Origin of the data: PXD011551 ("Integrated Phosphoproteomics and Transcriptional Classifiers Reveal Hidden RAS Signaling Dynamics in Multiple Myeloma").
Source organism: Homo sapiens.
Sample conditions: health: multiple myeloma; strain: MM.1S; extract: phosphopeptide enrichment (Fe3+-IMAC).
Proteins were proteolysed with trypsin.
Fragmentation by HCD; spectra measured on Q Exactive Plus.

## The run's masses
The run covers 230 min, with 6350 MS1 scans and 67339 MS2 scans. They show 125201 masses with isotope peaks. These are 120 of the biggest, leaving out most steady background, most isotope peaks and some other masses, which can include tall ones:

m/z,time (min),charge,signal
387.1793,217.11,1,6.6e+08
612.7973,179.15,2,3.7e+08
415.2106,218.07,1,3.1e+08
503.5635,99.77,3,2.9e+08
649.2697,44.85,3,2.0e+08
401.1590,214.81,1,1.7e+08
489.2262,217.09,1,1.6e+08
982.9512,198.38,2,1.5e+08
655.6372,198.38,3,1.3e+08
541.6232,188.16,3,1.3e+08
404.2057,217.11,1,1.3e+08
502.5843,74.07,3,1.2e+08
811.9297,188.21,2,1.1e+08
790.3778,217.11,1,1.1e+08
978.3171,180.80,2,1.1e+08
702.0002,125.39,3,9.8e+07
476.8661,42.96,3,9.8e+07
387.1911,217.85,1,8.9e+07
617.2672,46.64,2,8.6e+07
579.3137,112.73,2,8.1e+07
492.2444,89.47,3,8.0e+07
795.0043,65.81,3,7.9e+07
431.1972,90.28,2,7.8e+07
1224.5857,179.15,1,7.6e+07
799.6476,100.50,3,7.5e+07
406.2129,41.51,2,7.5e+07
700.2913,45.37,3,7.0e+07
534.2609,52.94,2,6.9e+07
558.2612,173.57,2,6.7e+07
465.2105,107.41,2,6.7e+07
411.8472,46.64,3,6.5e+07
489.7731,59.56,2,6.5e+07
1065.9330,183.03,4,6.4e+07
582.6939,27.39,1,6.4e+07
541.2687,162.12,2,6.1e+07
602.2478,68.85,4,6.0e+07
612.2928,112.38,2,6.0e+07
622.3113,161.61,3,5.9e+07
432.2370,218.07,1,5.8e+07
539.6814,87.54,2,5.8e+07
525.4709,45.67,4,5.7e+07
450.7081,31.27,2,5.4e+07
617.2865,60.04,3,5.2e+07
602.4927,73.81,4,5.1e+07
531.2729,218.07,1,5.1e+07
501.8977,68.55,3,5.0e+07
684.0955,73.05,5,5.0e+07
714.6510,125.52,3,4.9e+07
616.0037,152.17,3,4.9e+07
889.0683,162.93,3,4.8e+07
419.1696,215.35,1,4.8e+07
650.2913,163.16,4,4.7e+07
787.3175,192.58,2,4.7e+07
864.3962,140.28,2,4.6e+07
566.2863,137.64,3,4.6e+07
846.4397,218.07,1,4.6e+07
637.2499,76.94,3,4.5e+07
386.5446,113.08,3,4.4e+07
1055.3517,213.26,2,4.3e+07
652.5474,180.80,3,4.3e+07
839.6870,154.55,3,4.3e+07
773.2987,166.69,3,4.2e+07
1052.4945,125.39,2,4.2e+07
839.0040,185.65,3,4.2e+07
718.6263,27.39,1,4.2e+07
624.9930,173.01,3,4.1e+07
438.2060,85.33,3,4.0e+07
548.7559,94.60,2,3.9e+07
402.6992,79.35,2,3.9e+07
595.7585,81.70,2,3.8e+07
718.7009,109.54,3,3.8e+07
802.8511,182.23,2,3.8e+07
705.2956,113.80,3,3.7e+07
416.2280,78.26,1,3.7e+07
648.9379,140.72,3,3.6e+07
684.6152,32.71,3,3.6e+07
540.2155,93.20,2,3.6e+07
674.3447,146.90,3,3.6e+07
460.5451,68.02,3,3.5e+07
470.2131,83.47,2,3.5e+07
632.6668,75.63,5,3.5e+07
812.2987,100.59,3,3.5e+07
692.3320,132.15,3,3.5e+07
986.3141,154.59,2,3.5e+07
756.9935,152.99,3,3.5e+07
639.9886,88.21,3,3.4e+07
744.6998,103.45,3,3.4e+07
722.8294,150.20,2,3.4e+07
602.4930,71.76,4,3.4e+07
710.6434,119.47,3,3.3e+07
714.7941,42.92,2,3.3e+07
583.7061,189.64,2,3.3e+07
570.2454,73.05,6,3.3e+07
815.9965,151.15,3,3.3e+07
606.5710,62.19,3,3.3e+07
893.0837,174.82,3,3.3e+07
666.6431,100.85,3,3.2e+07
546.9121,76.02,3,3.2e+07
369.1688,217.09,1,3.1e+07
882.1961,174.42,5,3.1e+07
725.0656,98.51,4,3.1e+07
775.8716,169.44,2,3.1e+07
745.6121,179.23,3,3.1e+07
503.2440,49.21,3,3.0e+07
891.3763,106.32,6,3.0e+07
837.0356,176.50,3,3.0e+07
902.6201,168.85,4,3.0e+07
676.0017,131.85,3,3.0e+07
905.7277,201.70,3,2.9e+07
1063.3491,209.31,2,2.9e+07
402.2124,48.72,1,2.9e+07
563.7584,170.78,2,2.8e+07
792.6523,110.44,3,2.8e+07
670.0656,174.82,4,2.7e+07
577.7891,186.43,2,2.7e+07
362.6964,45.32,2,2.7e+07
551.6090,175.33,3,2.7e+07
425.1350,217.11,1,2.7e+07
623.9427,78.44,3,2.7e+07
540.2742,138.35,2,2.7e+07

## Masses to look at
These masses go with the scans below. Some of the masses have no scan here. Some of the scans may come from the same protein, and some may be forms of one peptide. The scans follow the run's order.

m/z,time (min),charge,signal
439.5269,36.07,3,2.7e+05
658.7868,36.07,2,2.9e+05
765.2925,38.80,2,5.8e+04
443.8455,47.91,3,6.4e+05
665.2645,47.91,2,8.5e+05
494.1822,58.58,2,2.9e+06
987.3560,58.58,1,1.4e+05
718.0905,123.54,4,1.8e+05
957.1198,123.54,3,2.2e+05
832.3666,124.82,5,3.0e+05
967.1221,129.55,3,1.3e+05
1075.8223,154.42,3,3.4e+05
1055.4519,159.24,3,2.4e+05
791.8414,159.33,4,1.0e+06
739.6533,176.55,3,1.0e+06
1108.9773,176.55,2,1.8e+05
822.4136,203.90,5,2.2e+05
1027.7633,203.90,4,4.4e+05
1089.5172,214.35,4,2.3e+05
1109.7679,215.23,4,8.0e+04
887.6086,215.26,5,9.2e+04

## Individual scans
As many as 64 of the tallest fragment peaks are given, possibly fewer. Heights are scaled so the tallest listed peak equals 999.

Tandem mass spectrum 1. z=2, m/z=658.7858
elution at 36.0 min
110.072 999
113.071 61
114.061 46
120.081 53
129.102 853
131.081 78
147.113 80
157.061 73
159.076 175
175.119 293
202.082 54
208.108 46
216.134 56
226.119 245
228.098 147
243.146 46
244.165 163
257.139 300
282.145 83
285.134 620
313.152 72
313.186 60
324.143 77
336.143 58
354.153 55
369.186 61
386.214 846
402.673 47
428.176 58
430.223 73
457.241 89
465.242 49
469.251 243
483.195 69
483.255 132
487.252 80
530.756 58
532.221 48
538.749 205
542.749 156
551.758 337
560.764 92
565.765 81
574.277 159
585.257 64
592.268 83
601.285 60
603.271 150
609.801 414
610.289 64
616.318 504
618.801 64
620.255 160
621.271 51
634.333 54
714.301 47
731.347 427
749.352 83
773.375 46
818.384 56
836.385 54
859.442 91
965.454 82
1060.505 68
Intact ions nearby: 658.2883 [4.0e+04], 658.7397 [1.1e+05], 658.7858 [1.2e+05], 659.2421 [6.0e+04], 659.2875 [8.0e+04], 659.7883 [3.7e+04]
Explained peaks:
y1 +R	175.119
y3 +PN	386.214
y5 +FT(+79.97)	714.301
b2 +AS	159.076
b6	603.271
y3-NH3	369.186
y4-H3PO4	469.251
y5-H3PO4	616.318
y6-H3PO4	731.347
y7-H3PO4	859.442
y7-H3PO4^2+	430.223
y10-H3PO4^2+	574.277
b3-H2O	228.098
b6-H2O	585.257
a2	131.081
prec-H3PO4^2+	609.801
imm F	120.081
Top candidate: ASSNKDFT(+79.97)PNR
Estimated probability: 0.99

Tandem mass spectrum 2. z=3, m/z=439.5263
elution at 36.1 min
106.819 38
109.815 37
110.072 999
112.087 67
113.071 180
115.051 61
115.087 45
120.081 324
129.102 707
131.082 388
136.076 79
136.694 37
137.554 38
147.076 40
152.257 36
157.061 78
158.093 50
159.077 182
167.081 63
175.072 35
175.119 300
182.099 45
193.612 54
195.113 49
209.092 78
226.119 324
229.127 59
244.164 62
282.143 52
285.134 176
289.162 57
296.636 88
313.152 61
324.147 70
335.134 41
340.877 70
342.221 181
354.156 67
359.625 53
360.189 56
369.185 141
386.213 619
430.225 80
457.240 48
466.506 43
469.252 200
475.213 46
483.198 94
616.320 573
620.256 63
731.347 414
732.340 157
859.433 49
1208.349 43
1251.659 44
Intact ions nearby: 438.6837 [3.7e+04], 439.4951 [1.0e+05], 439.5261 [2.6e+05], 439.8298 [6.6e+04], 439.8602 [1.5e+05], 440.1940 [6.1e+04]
Same neutral mass as scan 1, in a different charge state and at about the same time. Shared peaks include that scan's b2, y1 and y3.
Explained peaks:
y1 +R	175.119
y2 +N	289.162
y3 +P	386.213
y3^2+	193.612
b2 +AS	159.077
y1-NH3	158.093
y3-NH3	369.185
y4-H3PO4	469.252
y5-H3PO4	616.320
y6-H3PO4	731.347
y7-H3PO4^2+	430.225
a2	131.082
int(SS-CO)	147.076
int(SS-H2O)	157.061
int(SS)	175.072
imm R-NH3	112.087
imm F	120.081
Top candidate: ASSNKDFT(+79.97)PNR
Estimated probability: 0.98

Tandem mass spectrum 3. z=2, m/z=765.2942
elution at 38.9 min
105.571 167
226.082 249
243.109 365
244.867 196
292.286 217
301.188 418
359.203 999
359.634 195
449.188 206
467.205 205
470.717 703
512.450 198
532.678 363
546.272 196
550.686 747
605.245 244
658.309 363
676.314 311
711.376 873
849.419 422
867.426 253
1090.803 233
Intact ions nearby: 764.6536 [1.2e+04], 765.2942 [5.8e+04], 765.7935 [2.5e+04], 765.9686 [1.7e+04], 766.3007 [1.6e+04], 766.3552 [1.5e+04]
Explained peaks:
y3 +PSR	359.203
b2 +NQ	243.109
b4 +SH	467.205
y7-H3PO4	711.376
b2-NH3	226.082
b4-H2O	449.188
Top candidate: NQSHSS(+79.97)PSVS(+79.97)PSR
Estimated probability: 0.40
Competing matches: NQSHS(+79.97)SPSVS(+79.97)PSR (prob. 0.30); NQSHSS(+79.97)PS(+79.97)VSPSR (prob. 0.10)
These differ only in where the modification sits.

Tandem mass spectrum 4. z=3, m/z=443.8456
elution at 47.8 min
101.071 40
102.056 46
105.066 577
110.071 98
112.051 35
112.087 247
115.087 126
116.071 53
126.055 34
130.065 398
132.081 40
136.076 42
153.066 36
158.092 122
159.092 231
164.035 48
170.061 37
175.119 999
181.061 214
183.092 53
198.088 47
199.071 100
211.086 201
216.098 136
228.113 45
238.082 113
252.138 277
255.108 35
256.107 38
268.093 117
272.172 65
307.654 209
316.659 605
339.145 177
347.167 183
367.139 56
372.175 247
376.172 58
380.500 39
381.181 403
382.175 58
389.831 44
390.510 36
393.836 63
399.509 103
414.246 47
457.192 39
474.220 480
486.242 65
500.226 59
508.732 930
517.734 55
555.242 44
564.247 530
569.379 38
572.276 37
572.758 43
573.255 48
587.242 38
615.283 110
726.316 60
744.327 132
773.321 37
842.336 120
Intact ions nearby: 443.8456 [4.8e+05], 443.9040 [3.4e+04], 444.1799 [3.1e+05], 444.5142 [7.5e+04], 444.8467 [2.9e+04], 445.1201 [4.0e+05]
Explained peaks:
y1 +R	175.119
y3 +GD	347.167
y4^2+ +R	252.138
y5^2+ +E	316.659
y6^2+ +E	381.181
y7^2+ +W	474.220
b2 +SQ	216.098
y1-NH3	158.092
y4-NH3	486.242
y5-NH3	615.283
y5-H2O^2+	307.654
y6-NH3	744.327
y6-H2O^2+	372.175
y8-H3PO4^2+	508.732
y9-H3PO4^2+	572.758
b2-H2O	198.088
b2-NH3	199.071
imm Q	101.071
imm E	102.056
imm R-NH3	112.087
imm W	159.092
y9-H3PO4^2+ 13C	573.255
Top candidate: SQS(+79.97)WEERGDR
Estimated probability: 0.99

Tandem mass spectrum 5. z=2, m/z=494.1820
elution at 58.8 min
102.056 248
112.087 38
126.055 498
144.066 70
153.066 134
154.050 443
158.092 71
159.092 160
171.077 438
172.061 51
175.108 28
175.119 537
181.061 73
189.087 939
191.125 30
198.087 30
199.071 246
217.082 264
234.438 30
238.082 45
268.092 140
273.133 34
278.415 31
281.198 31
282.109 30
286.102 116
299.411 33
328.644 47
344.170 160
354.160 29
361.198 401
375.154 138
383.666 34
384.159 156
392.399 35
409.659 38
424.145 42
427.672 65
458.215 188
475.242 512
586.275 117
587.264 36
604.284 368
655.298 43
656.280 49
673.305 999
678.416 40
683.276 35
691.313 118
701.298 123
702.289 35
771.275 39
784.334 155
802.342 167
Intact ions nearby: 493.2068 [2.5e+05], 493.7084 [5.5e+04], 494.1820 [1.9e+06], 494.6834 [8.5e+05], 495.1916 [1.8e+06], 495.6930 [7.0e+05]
Explained peaks:
y1 +R	175.119
y2 +W	361.198
y3 +N	475.242
y4 +E	604.284
y5 +S(+79.97)	771.275
b2 +SE	217.082
y1-NH3	158.092
y2-NH3	344.170
y3-NH3	458.215
y4-H2O	586.275
y5-H3PO4	673.305
y6-H3PO4	802.342
b2-H2O	199.071
b3-H3PO4	286.102
a2	189.087
imm E	102.056
imm R-NH3	112.087
imm W	159.092
Top candidate: SES(+79.97)ENWR
Estimated probability: 0.85
Competing matches: S(+79.97)ESENWR (prob. 0.10)
These differ only in where the modification sits.

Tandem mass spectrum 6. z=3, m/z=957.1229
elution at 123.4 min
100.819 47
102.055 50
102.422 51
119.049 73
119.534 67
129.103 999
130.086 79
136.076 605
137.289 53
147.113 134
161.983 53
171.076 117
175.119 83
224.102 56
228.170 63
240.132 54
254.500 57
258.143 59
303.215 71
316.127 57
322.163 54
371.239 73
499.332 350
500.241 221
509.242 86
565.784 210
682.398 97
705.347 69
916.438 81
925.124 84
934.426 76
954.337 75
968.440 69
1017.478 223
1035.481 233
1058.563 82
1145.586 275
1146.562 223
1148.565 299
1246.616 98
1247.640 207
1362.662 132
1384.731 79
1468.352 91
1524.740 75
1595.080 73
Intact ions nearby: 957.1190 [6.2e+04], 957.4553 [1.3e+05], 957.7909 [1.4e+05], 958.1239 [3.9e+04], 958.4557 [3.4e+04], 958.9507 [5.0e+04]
Explained peaks:
y1 +K	147.113
y2 +R	303.215
y4 +PV	499.332
y9	968.440
b2 +KV	228.170
b10	934.426
b11 +T	1035.481
b12 +L	1148.565
b13 +V	1247.640
b14 +D	1362.662
y1-H2O	129.103
y1-NH3	130.086
y6-H2O	705.347
y7-H3PO4	682.398
y11-H3PO4	1058.563
y12-H3PO4	1145.586
y13-H3PO4	1246.616
y15-H3PO4	1524.740
b10-H2O	916.438
b11-H2O	1017.478
b11-H2O^2+	509.242
b12-H2O^2+	565.784
int(VTG-H2O)	240.132
int(VTG)	258.143
imm E	102.055
imm Y	136.076
Top candidate: KVTGTEGSSSTLVDYTSTSSTGGS(+79.97)PVRK
Estimated probability: 0.85

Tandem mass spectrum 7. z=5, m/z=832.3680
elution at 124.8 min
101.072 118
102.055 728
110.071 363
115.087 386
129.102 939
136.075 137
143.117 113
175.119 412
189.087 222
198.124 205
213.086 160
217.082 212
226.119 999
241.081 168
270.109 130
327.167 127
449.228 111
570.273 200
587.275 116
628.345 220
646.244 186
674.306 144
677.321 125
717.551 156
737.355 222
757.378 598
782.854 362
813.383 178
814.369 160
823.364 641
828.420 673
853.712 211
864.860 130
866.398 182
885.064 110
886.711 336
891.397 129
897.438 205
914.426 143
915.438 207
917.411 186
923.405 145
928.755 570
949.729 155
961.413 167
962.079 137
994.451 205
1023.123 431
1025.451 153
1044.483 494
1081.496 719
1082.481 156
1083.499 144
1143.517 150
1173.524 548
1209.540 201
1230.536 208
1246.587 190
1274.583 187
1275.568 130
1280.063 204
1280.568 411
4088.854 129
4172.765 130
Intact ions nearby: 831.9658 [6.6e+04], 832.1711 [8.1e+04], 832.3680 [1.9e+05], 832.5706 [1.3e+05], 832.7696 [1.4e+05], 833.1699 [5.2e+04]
Explained peaks:
y1 +R	175.119
y3^2+ +FE	226.119
y6 +ASQ	737.355
y7 +E	866.398
y8 +Q	994.451
y9 +S	1081.496
y10 +Q	1209.540
y14^2+	823.364
y26^3+	961.413
b2 +TD	217.082
b6	628.345
b7 +E	757.378
b8 +A	828.420
b9 +S	915.438
b10 +E	1044.483
b11 +E	1173.524
b11^2+	587.275
b12 +T	1274.583
y14-H2O^2+	814.369
y24-H3PO4^2+	1280.063
b9-H2O	897.438
b9-H2O^2+	449.228
b13-H2O^2+	677.321
a2	189.087
a12	1246.587
int(TPQ)	327.167
imm Q	101.072
imm E	102.055
imm H	110.071
y24-H3PO4^2+ 13C	1280.568
Top candidate: TDRVGVEASEETPQTSS(+79.97)SSARPGTPSDHQSQEASQFER at M+2
Estimated probability: 0.15
Competing matches: TDRVGVEASEETPQTS(+79.97)SSSARPGTPSDHQSQEASQFER at M+2 (prob. 0.15); TDRVGVEASEETPQTSSS(+79.97)SARPGTPSDHQSQEASQFER at M+2 (prob. 0.15); TDRVGVEASEETPQTSSSSARPGT(+79.97)PSDHQSQEASQFER at M+2 (prob. 0.15)
These differ only in where the modification sits.

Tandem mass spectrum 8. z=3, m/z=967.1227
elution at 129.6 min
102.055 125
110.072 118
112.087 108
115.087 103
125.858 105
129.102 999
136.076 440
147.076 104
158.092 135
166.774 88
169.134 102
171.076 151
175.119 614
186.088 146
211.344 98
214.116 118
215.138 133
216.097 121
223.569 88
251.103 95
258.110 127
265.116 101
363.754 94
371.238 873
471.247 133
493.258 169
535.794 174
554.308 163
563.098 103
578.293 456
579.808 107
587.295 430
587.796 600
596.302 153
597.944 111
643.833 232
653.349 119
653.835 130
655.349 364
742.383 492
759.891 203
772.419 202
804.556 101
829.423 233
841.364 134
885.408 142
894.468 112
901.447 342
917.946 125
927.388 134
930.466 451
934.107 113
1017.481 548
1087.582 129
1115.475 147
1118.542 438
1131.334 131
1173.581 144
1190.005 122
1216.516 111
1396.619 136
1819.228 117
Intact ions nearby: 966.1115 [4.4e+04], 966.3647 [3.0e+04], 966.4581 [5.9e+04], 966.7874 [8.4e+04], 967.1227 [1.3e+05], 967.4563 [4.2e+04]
Explained peaks:
y1 +R	175.119
y3 +PV	371.238
y9	927.388
y11 +ST	1115.475
y12 +T	1216.516
b7	772.419
b12^2+	596.302
b15^2+ +LVD	759.891
y1-NH3	158.092
y6-H3PO4	554.308
y7-H3PO4	655.349
y8-H3PO4	742.383
y9-H3PO4	829.423
y10-H3PO4	930.466
y11-H3PO4	1017.481
y12-H3PO4	1118.542
y14-H3PO4	1396.619
b10-H2O^2+	493.258
b12-H2O	1173.581
b12-H2O^2+	587.295
b12-NH3^2+	587.796
b13-H2O^2+	643.833
int(TL)	215.138
int(TGG)	216.097
int(YT)	265.116
imm E	102.055
imm R-NH3	112.087
imm Y	136.076
Top candidate: RKVTGTEGSSSTLVDYTSTSSTGGS(+79.97)PVR at M+2
Estimated probability: 0.90

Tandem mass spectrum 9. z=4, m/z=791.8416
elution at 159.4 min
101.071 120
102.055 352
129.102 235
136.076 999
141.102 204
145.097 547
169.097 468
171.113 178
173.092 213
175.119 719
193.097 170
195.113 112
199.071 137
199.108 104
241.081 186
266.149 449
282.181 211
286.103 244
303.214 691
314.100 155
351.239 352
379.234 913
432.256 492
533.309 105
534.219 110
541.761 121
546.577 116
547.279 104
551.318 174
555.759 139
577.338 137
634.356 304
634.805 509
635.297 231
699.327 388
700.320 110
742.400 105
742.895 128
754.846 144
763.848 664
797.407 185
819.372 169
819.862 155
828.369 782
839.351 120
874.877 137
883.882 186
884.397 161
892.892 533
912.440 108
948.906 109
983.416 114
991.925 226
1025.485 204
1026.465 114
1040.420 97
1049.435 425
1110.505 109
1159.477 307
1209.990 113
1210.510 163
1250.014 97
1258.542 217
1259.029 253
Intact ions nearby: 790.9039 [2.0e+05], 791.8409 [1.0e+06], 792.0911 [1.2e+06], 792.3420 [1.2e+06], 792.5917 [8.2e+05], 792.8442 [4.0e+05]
Explained peaks:
y1 +R	175.119
y2 +K	303.214
y3 +E	432.256
y4 +D	547.279
y10^2+	634.805
y11^2+ +E	699.327
y12^2+ +E	763.848
y13^2+ +E	828.369
y14^2+ +E	892.892
b2 +TA	173.092
b6	551.318
y12-H2O^2+	754.846
y13-H2O^2+	819.372
y13-NH3^2+	819.862
y14-H2O^2+	883.882
y15-NH3^2+	948.906
y16-H3PO4^2+	991.925
y17-H3PO4^2+	1049.435
y19-H3PO4^2+	1159.477
b6-H2O	533.309
a2	145.097
int(AP-CO)	141.102
int(AP)	169.097
int(PT-CO)	171.113
int(PP)	195.113
int(PT)	199.108
int(APP)	266.149
int(PAL)	282.181
int(PPAL)	379.234
int(PTGYD)	534.219
int(PPALPT)	577.338
imm E	102.055
imm Y	136.076
Top candidate: TAPPALPTGYDS(+79.97)EEEEESRPMSYDEKR
Estimated probability: 0.99

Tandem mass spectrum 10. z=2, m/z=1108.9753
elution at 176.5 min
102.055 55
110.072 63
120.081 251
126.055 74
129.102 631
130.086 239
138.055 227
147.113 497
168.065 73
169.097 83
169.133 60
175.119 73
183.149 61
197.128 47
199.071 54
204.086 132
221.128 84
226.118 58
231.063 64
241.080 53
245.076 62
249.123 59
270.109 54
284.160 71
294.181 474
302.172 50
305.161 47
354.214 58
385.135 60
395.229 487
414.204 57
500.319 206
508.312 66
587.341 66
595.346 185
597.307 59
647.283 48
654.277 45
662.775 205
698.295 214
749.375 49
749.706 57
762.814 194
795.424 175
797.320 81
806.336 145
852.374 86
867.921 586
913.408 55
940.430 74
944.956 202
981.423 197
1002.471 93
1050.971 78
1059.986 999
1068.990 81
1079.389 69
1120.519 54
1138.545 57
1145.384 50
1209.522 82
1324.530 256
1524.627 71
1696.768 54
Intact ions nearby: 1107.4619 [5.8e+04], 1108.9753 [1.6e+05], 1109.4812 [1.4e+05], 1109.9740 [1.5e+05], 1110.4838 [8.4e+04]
Explained peaks:
y1 +K	147.113
y2 +F	294.181
y3 +T	395.229
y4 +I	508.312
y5 +S	595.346
y7 +AE	795.424
y10 +PMD	1138.545
y15^2+	867.921
b2 +DD	231.063
y1-H2O	129.102
y1-NH3	130.086
y17-H3PO4^2+	944.956
y18-H3PO4^2+	1002.471
b4-H3PO4	385.135
b9-H3PO4	981.423
b11-H3PO4	1209.522
b12-H3PO4^2+	662.775
b13-H3PO4^2+	698.295
b14-H3PO4	1524.627
b14-H3PO4^2+	762.814
b15-H3PO4^2+	806.336
b17-H3PO4^2+	913.408
prec-H3PO4^2+	1059.986
int(PV-CO)	169.133
int(PV)	197.128
int(TF-CO)	221.128
int(DE)	245.076
int(TF)	249.123
int(SIT-H2O)	284.160
int(SIT)	302.172
imm E	102.055
imm F	120.081
Top candidate: DDAT(+79.97)PVRDEPMDAESITFK
Estimated probability: 0.99

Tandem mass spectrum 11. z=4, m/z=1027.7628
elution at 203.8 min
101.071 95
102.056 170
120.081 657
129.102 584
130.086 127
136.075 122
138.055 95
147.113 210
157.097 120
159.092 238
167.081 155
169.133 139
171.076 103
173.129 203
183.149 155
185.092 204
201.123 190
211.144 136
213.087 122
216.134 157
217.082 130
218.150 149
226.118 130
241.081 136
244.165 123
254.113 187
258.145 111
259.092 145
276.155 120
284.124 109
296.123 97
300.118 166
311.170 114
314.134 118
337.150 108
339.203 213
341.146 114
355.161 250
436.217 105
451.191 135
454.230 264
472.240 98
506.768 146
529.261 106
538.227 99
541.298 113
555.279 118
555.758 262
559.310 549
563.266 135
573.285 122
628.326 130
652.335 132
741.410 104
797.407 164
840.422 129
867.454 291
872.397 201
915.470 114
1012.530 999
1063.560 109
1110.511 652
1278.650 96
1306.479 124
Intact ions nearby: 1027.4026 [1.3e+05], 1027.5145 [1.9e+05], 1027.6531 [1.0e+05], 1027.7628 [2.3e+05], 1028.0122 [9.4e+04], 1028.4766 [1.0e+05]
Explained peaks:
y1 +K	147.113
y2 +E	276.155
y5 +PSV	559.310
y10	1110.511
y10^2+	555.758
b2 +SK	216.134
b3^2+ +P	157.097
b5 +SE	529.261
b8 +PIQ	867.454
b10 +PV	1063.560
b12 +NT	1278.650
b14^2+ +WE	797.407
y1-H2O	129.102
y1-NH3	130.086
y2-H2O	258.145
y5-H2O	541.298
y6-H3PO4	628.326
y7-H3PO4	741.410
y9-H3PO4	915.470
y10-H3PO4	1012.530
y10-H3PO4^2+	506.768
int(PS-H2O)	167.081
int(IS-CO)	173.129
int(PI-CO)	183.149
int(PS)	185.092
int(IS)	201.123
int(PI)	211.144
int(SE)	217.082
int(QP)	226.118
int(PSE-H2O)	296.123
int(PVN)	311.170
int(PSE)	314.134
int(PIQ)	339.203
int(PSSTV)	472.240
int(PSSTVT)	573.285
imm Q	101.071
imm E	102.056
imm W	159.092
Top candidate: SKPSEPIQPVNTWEISSLPSSTVTSETLPSSLS(+79.97)PSVEK at M+2
Estimated probability: 0.85

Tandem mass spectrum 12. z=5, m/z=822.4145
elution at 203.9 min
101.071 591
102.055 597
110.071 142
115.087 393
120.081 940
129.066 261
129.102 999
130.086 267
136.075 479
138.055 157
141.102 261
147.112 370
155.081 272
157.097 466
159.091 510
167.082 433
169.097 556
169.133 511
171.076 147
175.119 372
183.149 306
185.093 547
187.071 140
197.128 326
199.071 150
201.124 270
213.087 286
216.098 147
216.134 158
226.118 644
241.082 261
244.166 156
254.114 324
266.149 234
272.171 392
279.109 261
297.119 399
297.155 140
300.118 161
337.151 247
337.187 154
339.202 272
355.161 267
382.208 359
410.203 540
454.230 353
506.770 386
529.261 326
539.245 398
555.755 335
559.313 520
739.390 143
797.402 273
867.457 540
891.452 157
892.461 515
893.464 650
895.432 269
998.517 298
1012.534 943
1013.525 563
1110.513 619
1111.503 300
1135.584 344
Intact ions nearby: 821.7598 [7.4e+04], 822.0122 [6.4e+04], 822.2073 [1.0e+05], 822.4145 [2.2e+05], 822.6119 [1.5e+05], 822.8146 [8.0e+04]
Explained peaks:
y1 +K	147.112
y5	559.313
y10	1110.513
y10^2+	555.755
b2 +SK	216.134
b3^2+ +P	157.097
b5 +SE	529.261
b7 +PI	739.390
b8 +Q	867.457
b14^2+	797.402
y1-H2O	129.102
y1-NH3	130.086
y10-H3PO4	1012.534
y10-H3PO4^2+	506.770
b4-H2O	382.208
int(PIQ)	339.202
imm Q	101.071
imm E	102.055
imm W	159.091
Top candidate: SKPSEPIQPVNTWEISSLPSSTVTSETLPSSLS(+79.97)PSVEK at M+2
Estimated probability: 0.40
Competing matches: SKPSEPIQPVNTWEISSLPSSTVTSETLPSS(+79.97)LSPSVEK at M+2 (prob. 0.10); SKPSEPIQPVNTWEISSLPSSTVTSETLPS(+79.97)SLSPSVEK at M+2 (prob. 0.05)
These differ only in where the modification sits.

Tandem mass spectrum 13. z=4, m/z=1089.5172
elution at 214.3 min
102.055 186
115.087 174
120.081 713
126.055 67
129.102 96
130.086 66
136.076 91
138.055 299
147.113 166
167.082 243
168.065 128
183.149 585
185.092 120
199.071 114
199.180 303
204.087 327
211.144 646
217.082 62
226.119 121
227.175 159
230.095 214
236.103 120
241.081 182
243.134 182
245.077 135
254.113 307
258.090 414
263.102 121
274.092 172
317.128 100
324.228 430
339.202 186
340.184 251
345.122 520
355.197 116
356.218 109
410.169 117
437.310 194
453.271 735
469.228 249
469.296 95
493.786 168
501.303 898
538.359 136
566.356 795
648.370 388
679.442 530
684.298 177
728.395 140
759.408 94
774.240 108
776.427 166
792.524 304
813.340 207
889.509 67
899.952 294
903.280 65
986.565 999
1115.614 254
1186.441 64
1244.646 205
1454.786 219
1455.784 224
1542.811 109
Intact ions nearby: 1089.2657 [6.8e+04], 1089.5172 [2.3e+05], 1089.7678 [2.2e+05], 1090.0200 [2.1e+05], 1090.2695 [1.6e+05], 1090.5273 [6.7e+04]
Explained peaks:
y1 +K	147.113
y5	501.303
y6 +F	648.370
y7 +Q	776.427
y8 +L	889.509
y9 +P	986.565
y9^2+	493.786
y10 +E	1115.614
y11 +E	1244.646
y13 +PL	1454.786
y16^2+ +PC(+57.02)S	899.952
b2 +II	227.175
b3 +P	324.228
b4 +L	437.310
b6 +LE	679.442
b7 +L	792.524
y1-H2O	129.102
y1-NH3	130.086
y7-NH3	759.408
a2	199.180
int(SP-H2O)	167.082
int(IP-CO)	183.149
int(SP)	185.092
int(SE-H2O)	199.071
int(IP)	211.144
int(SE)	217.082
int(PC(+57.02)-CO)	230.095
int(LE)	243.134
int(ED)	245.077
int(PC(+57.02))	258.090
int(FD)	263.102
int(PLQ)	339.202
int(ELP)	340.184
int(PC(+57.02)S)	345.122
int(PTGV)	355.197
int(LLE)	356.218
int(FFD)	410.169
int(PLLE)	453.271
int(PLEE)	469.228
int(PLLEL)	566.356
int(PC(+57.02)SPLE)	684.298
imm E	102.055
imm F	120.081
y13 13C	1455.784
Top candidate: IIPLLELPS(+79.97)VSEDDSEEEFFDAPC(+57.02)SPLEEPLQFPTGVK at M+1
Estimated probability: 0.45
Competing matches: IIPLLELPSVS(+79.97)EDDSEEEFFDAPC(+57.02)SPLEEPLQFPTGVK at M+1 (prob. 0.25); IIPLLELPSVSEDDS(+79.97)EEEFFDAPC(+57.02)SPLEEPLQFPTGVK at M+1 (prob. 0.15)
These differ only in where the modification sits.

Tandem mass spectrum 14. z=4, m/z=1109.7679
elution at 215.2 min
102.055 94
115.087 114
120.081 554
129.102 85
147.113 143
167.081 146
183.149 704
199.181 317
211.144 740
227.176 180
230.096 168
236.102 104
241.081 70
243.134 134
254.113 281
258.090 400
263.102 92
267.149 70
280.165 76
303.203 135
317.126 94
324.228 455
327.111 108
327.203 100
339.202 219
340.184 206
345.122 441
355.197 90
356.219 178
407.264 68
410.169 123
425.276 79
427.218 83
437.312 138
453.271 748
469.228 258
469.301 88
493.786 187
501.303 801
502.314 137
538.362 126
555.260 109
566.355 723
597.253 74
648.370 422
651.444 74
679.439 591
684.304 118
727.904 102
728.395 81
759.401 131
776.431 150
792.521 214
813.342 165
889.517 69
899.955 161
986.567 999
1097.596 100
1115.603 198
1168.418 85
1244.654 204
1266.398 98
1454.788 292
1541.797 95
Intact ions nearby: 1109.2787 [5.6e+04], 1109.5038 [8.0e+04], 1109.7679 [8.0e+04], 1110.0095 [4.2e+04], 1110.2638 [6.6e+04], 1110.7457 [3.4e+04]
Explained peaks:
y1 +K	147.113
y3 +GV	303.203
y5 +PT	501.303
y6 +F	648.370
y7 +Q	776.431
y8 +L	889.517
y9 +P	986.567
y9^2+	493.786
y10 +E	1115.603
y11 +E	1244.654
y13 +PL	1454.788
y13^2+	727.904
y16^2+ +PC(+57.02)S	899.955
b2 +II	227.176
b3 +P	324.228
b4 +L	437.312
b6 +LE	679.439
b7 +L	792.521
y1-H2O	129.102
y7-NH3	759.401
y10-H2O	1097.596
a2	199.181
a6	651.444
int(IP-CO)	183.149
int(IP)	211.144
int(PC(+57.02)-CO)	230.096
int(LE)	243.134
int(PC(+57.02))	258.090
int(FD)	263.102
int(PC(+57.02)S-H2O)	327.111
int(PLQ)	339.202
int(ELP)	340.184
int(PC(+57.02)S)	345.122
int(PTGV)	355.197
int(LLE)	356.219
int(FFD)	410.169
int(SPLE)	427.218
int(PLLE)	453.271
int(PLEE)	469.228
int(LLEL)	469.301
int(PC(+57.02)SPL)	555.260
int(PLLEL)	566.355
int(PC(+57.02)SPLE)	684.304
imm E	102.055
imm F	120.081
Top candidate: IIPLLELPS(+79.97)VS(+79.97)EDDSEEEFFDAPC(+57.02)SPLEEPLQFPTGVK at M+2
Estimated probability: 0.35
Competing matches: IIPLLELPS(+79.97)VSEDDS(+79.97)EEEFFDAPC(+57.02)SPLEEPLQFPTGVK at M+2 (prob. 0.30); IIPLLELPSVS(+79.97)EDDS(+79.97)EEEFFDAPC(+57.02)SPLEEPLQFPTGVK at M+2 (prob. 0.20)
These differ only in where the modification sits.

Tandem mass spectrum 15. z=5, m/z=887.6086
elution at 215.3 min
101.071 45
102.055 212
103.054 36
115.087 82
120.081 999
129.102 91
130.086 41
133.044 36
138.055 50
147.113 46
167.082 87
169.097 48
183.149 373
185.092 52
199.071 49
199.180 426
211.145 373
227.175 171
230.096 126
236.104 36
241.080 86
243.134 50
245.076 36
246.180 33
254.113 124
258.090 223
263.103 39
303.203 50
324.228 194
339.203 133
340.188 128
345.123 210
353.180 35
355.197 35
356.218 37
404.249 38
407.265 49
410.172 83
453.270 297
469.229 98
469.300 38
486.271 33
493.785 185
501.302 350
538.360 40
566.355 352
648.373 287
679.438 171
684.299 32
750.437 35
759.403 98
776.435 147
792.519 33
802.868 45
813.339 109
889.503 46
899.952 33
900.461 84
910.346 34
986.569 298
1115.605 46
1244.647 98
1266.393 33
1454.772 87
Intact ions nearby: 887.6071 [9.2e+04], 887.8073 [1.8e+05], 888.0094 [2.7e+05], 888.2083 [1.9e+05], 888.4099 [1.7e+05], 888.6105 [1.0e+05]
Explained peaks:
y1 +K	147.113
y2 +V	246.180
y3 +G	303.203
y4 +T	404.249
y5 +P	501.302
y6 +F	648.373
y7 +Q	776.435
y8 +L	889.503
y9 +P	986.569
y9^2+	493.785
y10 +E	1115.605
y11 +E	1244.647
y13 +PL	1454.772
b2 +II	227.175
b3 +P	324.228
b6 +LLE	679.438
b7 +L	792.519
y1-H2O	129.102
y1-NH3	130.086
y7-NH3	759.403
a2	199.180
int(AP)	169.097
int(IP-CO)	183.149
int(IP)	211.145
int(PC(+57.02)-CO)	230.096
int(LE)	243.134
int(ED)	245.076
int(PC(+57.02))	258.090
int(FD)	263.103
int(PLQ)	339.203
int(ELP)	340.188
int(PTGV)	355.197
int(LLE)	356.218
int(FFD)	410.172
int(PLLE)	453.270
int(PLEE)	469.229
int(LLEL)	469.300
int(PLQF)	486.271
int(PLLEL)	566.355
imm Q	101.071
imm E	102.055
imm F	120.081
imm C(cam)	133.044
Top candidate: IIPLLELPS(+79.97)VSEDDSEEEFFDAPC(+57.02)S(+79.97)PLEEPLQFPTGVK
Estimated probability: 0.30
Competing matches: IIPLLELPSVS(+79.97)EDDSEEEFFDAPC(+57.02)S(+79.97)PLEEPLQFPTGVK (prob. 0.15); IIPLLELPS(+79.97)VS(+79.97)EDDSEEEFFDAPC(+57.02)SPLEEPLQFPTGVK (prob. 0.15); IIPLLELPS(+79.97)VSEDDS(+79.97)EEEFFDAPC(+57.02)SPLEEPLQFPTGVK (prob. 0.10)
These differ only in where the modification sits.

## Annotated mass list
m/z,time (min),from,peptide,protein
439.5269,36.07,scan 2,ASSNKDFT(+79.97)PNR,RBBP6
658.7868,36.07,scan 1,ASSNKDFT(+79.97)PNR,RBBP6
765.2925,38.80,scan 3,NQSHSS(+79.97)PSVS(+79.97)PSR (only a guess),"RBBP6, if the peptide is right"
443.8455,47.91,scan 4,SQS(+79.97)WEERGDR,GIGYF2
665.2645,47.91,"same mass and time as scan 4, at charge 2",SQS(+79.97)WEERGDR,GIGYF2
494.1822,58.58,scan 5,SES(+79.97)ENWR (site uncertain),GIGYF2
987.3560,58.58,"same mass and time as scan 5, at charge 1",SES(+79.97)ENWR (site uncertain),GIGYF2
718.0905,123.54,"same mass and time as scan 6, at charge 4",KVTGTEGSSSTLVDYTSTSSTGGS(+79.97)PVRK,RBBP6
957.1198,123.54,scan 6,KVTGTEGSSSTLVDYTSTSSTGGS(+79.97)PVRK,RBBP6
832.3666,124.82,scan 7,TDRVGVEASEETPQTSS(+79.97)SSARPGTPSDHQSQEASQFER at M+2 (only a guess),"GIGYF2, if the peptide is right"
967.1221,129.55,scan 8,RKVTGTEGSSSTLVDYTSTSSTGGS(+79.97)PVR at M+2,RBBP6
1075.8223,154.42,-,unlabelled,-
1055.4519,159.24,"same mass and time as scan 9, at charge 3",TAPPALPTGYDS(+79.97)EEEEESRPMSYDEKR,BRD2
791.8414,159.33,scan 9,TAPPALPTGYDS(+79.97)EEEEESRPMSYDEKR,BRD2
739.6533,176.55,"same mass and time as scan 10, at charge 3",DDAT(+79.97)PVRDEPMDAESITFK,RBBP6
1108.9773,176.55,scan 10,DDAT(+79.97)PVRDEPMDAESITFK,RBBP6
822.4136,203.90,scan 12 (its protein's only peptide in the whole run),SKPSEPIQPVNTWEISSLPSSTVTSETLPSSLS(+79.97)PSVEK at M+2 (only a guess),"DLG1, if the peptide is right (rests on one peptide)"
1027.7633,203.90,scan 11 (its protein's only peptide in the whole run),SKPSEPIQPVNTWEISSLPSSTVTSETLPSSLS(+79.97)PSVEK at M+2,DLG1 (rests on one peptide)
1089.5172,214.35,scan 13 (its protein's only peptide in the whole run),IIPLLELPS(+79.97)VSEDDSEEEFFDAPC(+57.02)SPLEEPLQFPTGVK at M+1 (site uncertain),VPS13A (rests on one peptide)
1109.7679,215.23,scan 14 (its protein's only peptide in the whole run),IIPLLELPS(+79.97)VS(+79.97)EDDSEEEFFDAPC(+57.02)SPLEEPLQFPTGVK at M+2 (only a guess),"VPS13A, if the peptide is right (rests on one peptide)"
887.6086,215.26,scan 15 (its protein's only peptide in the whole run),IIPLLELPS(+79.97)VSEDDSEEEFFDAPC(+57.02)S(+79.97)PLEEPLQFPTGVK (only a guess),"VPS13A, if the peptide is right (rests on one peptide)"

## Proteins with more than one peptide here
- Scans 1, 2, 6, 8 and 10: 4 peptides of E3 ubiquitin-protein ligase RBBP6 (RBBP6, Q7Z6E9). These scans cover residues 981-999, 1253-1281 and 1461-1471 of its 1792 residues. Scan 3 may belong here too.
- Scans 4 and 5: 2 peptides of GRB10-interacting GYF protein 2 (GIGYF2, Q6Y7W6). These scans cover residues 158-167 and 199-205 of its 1299 residues. Scan 7 may belong here too.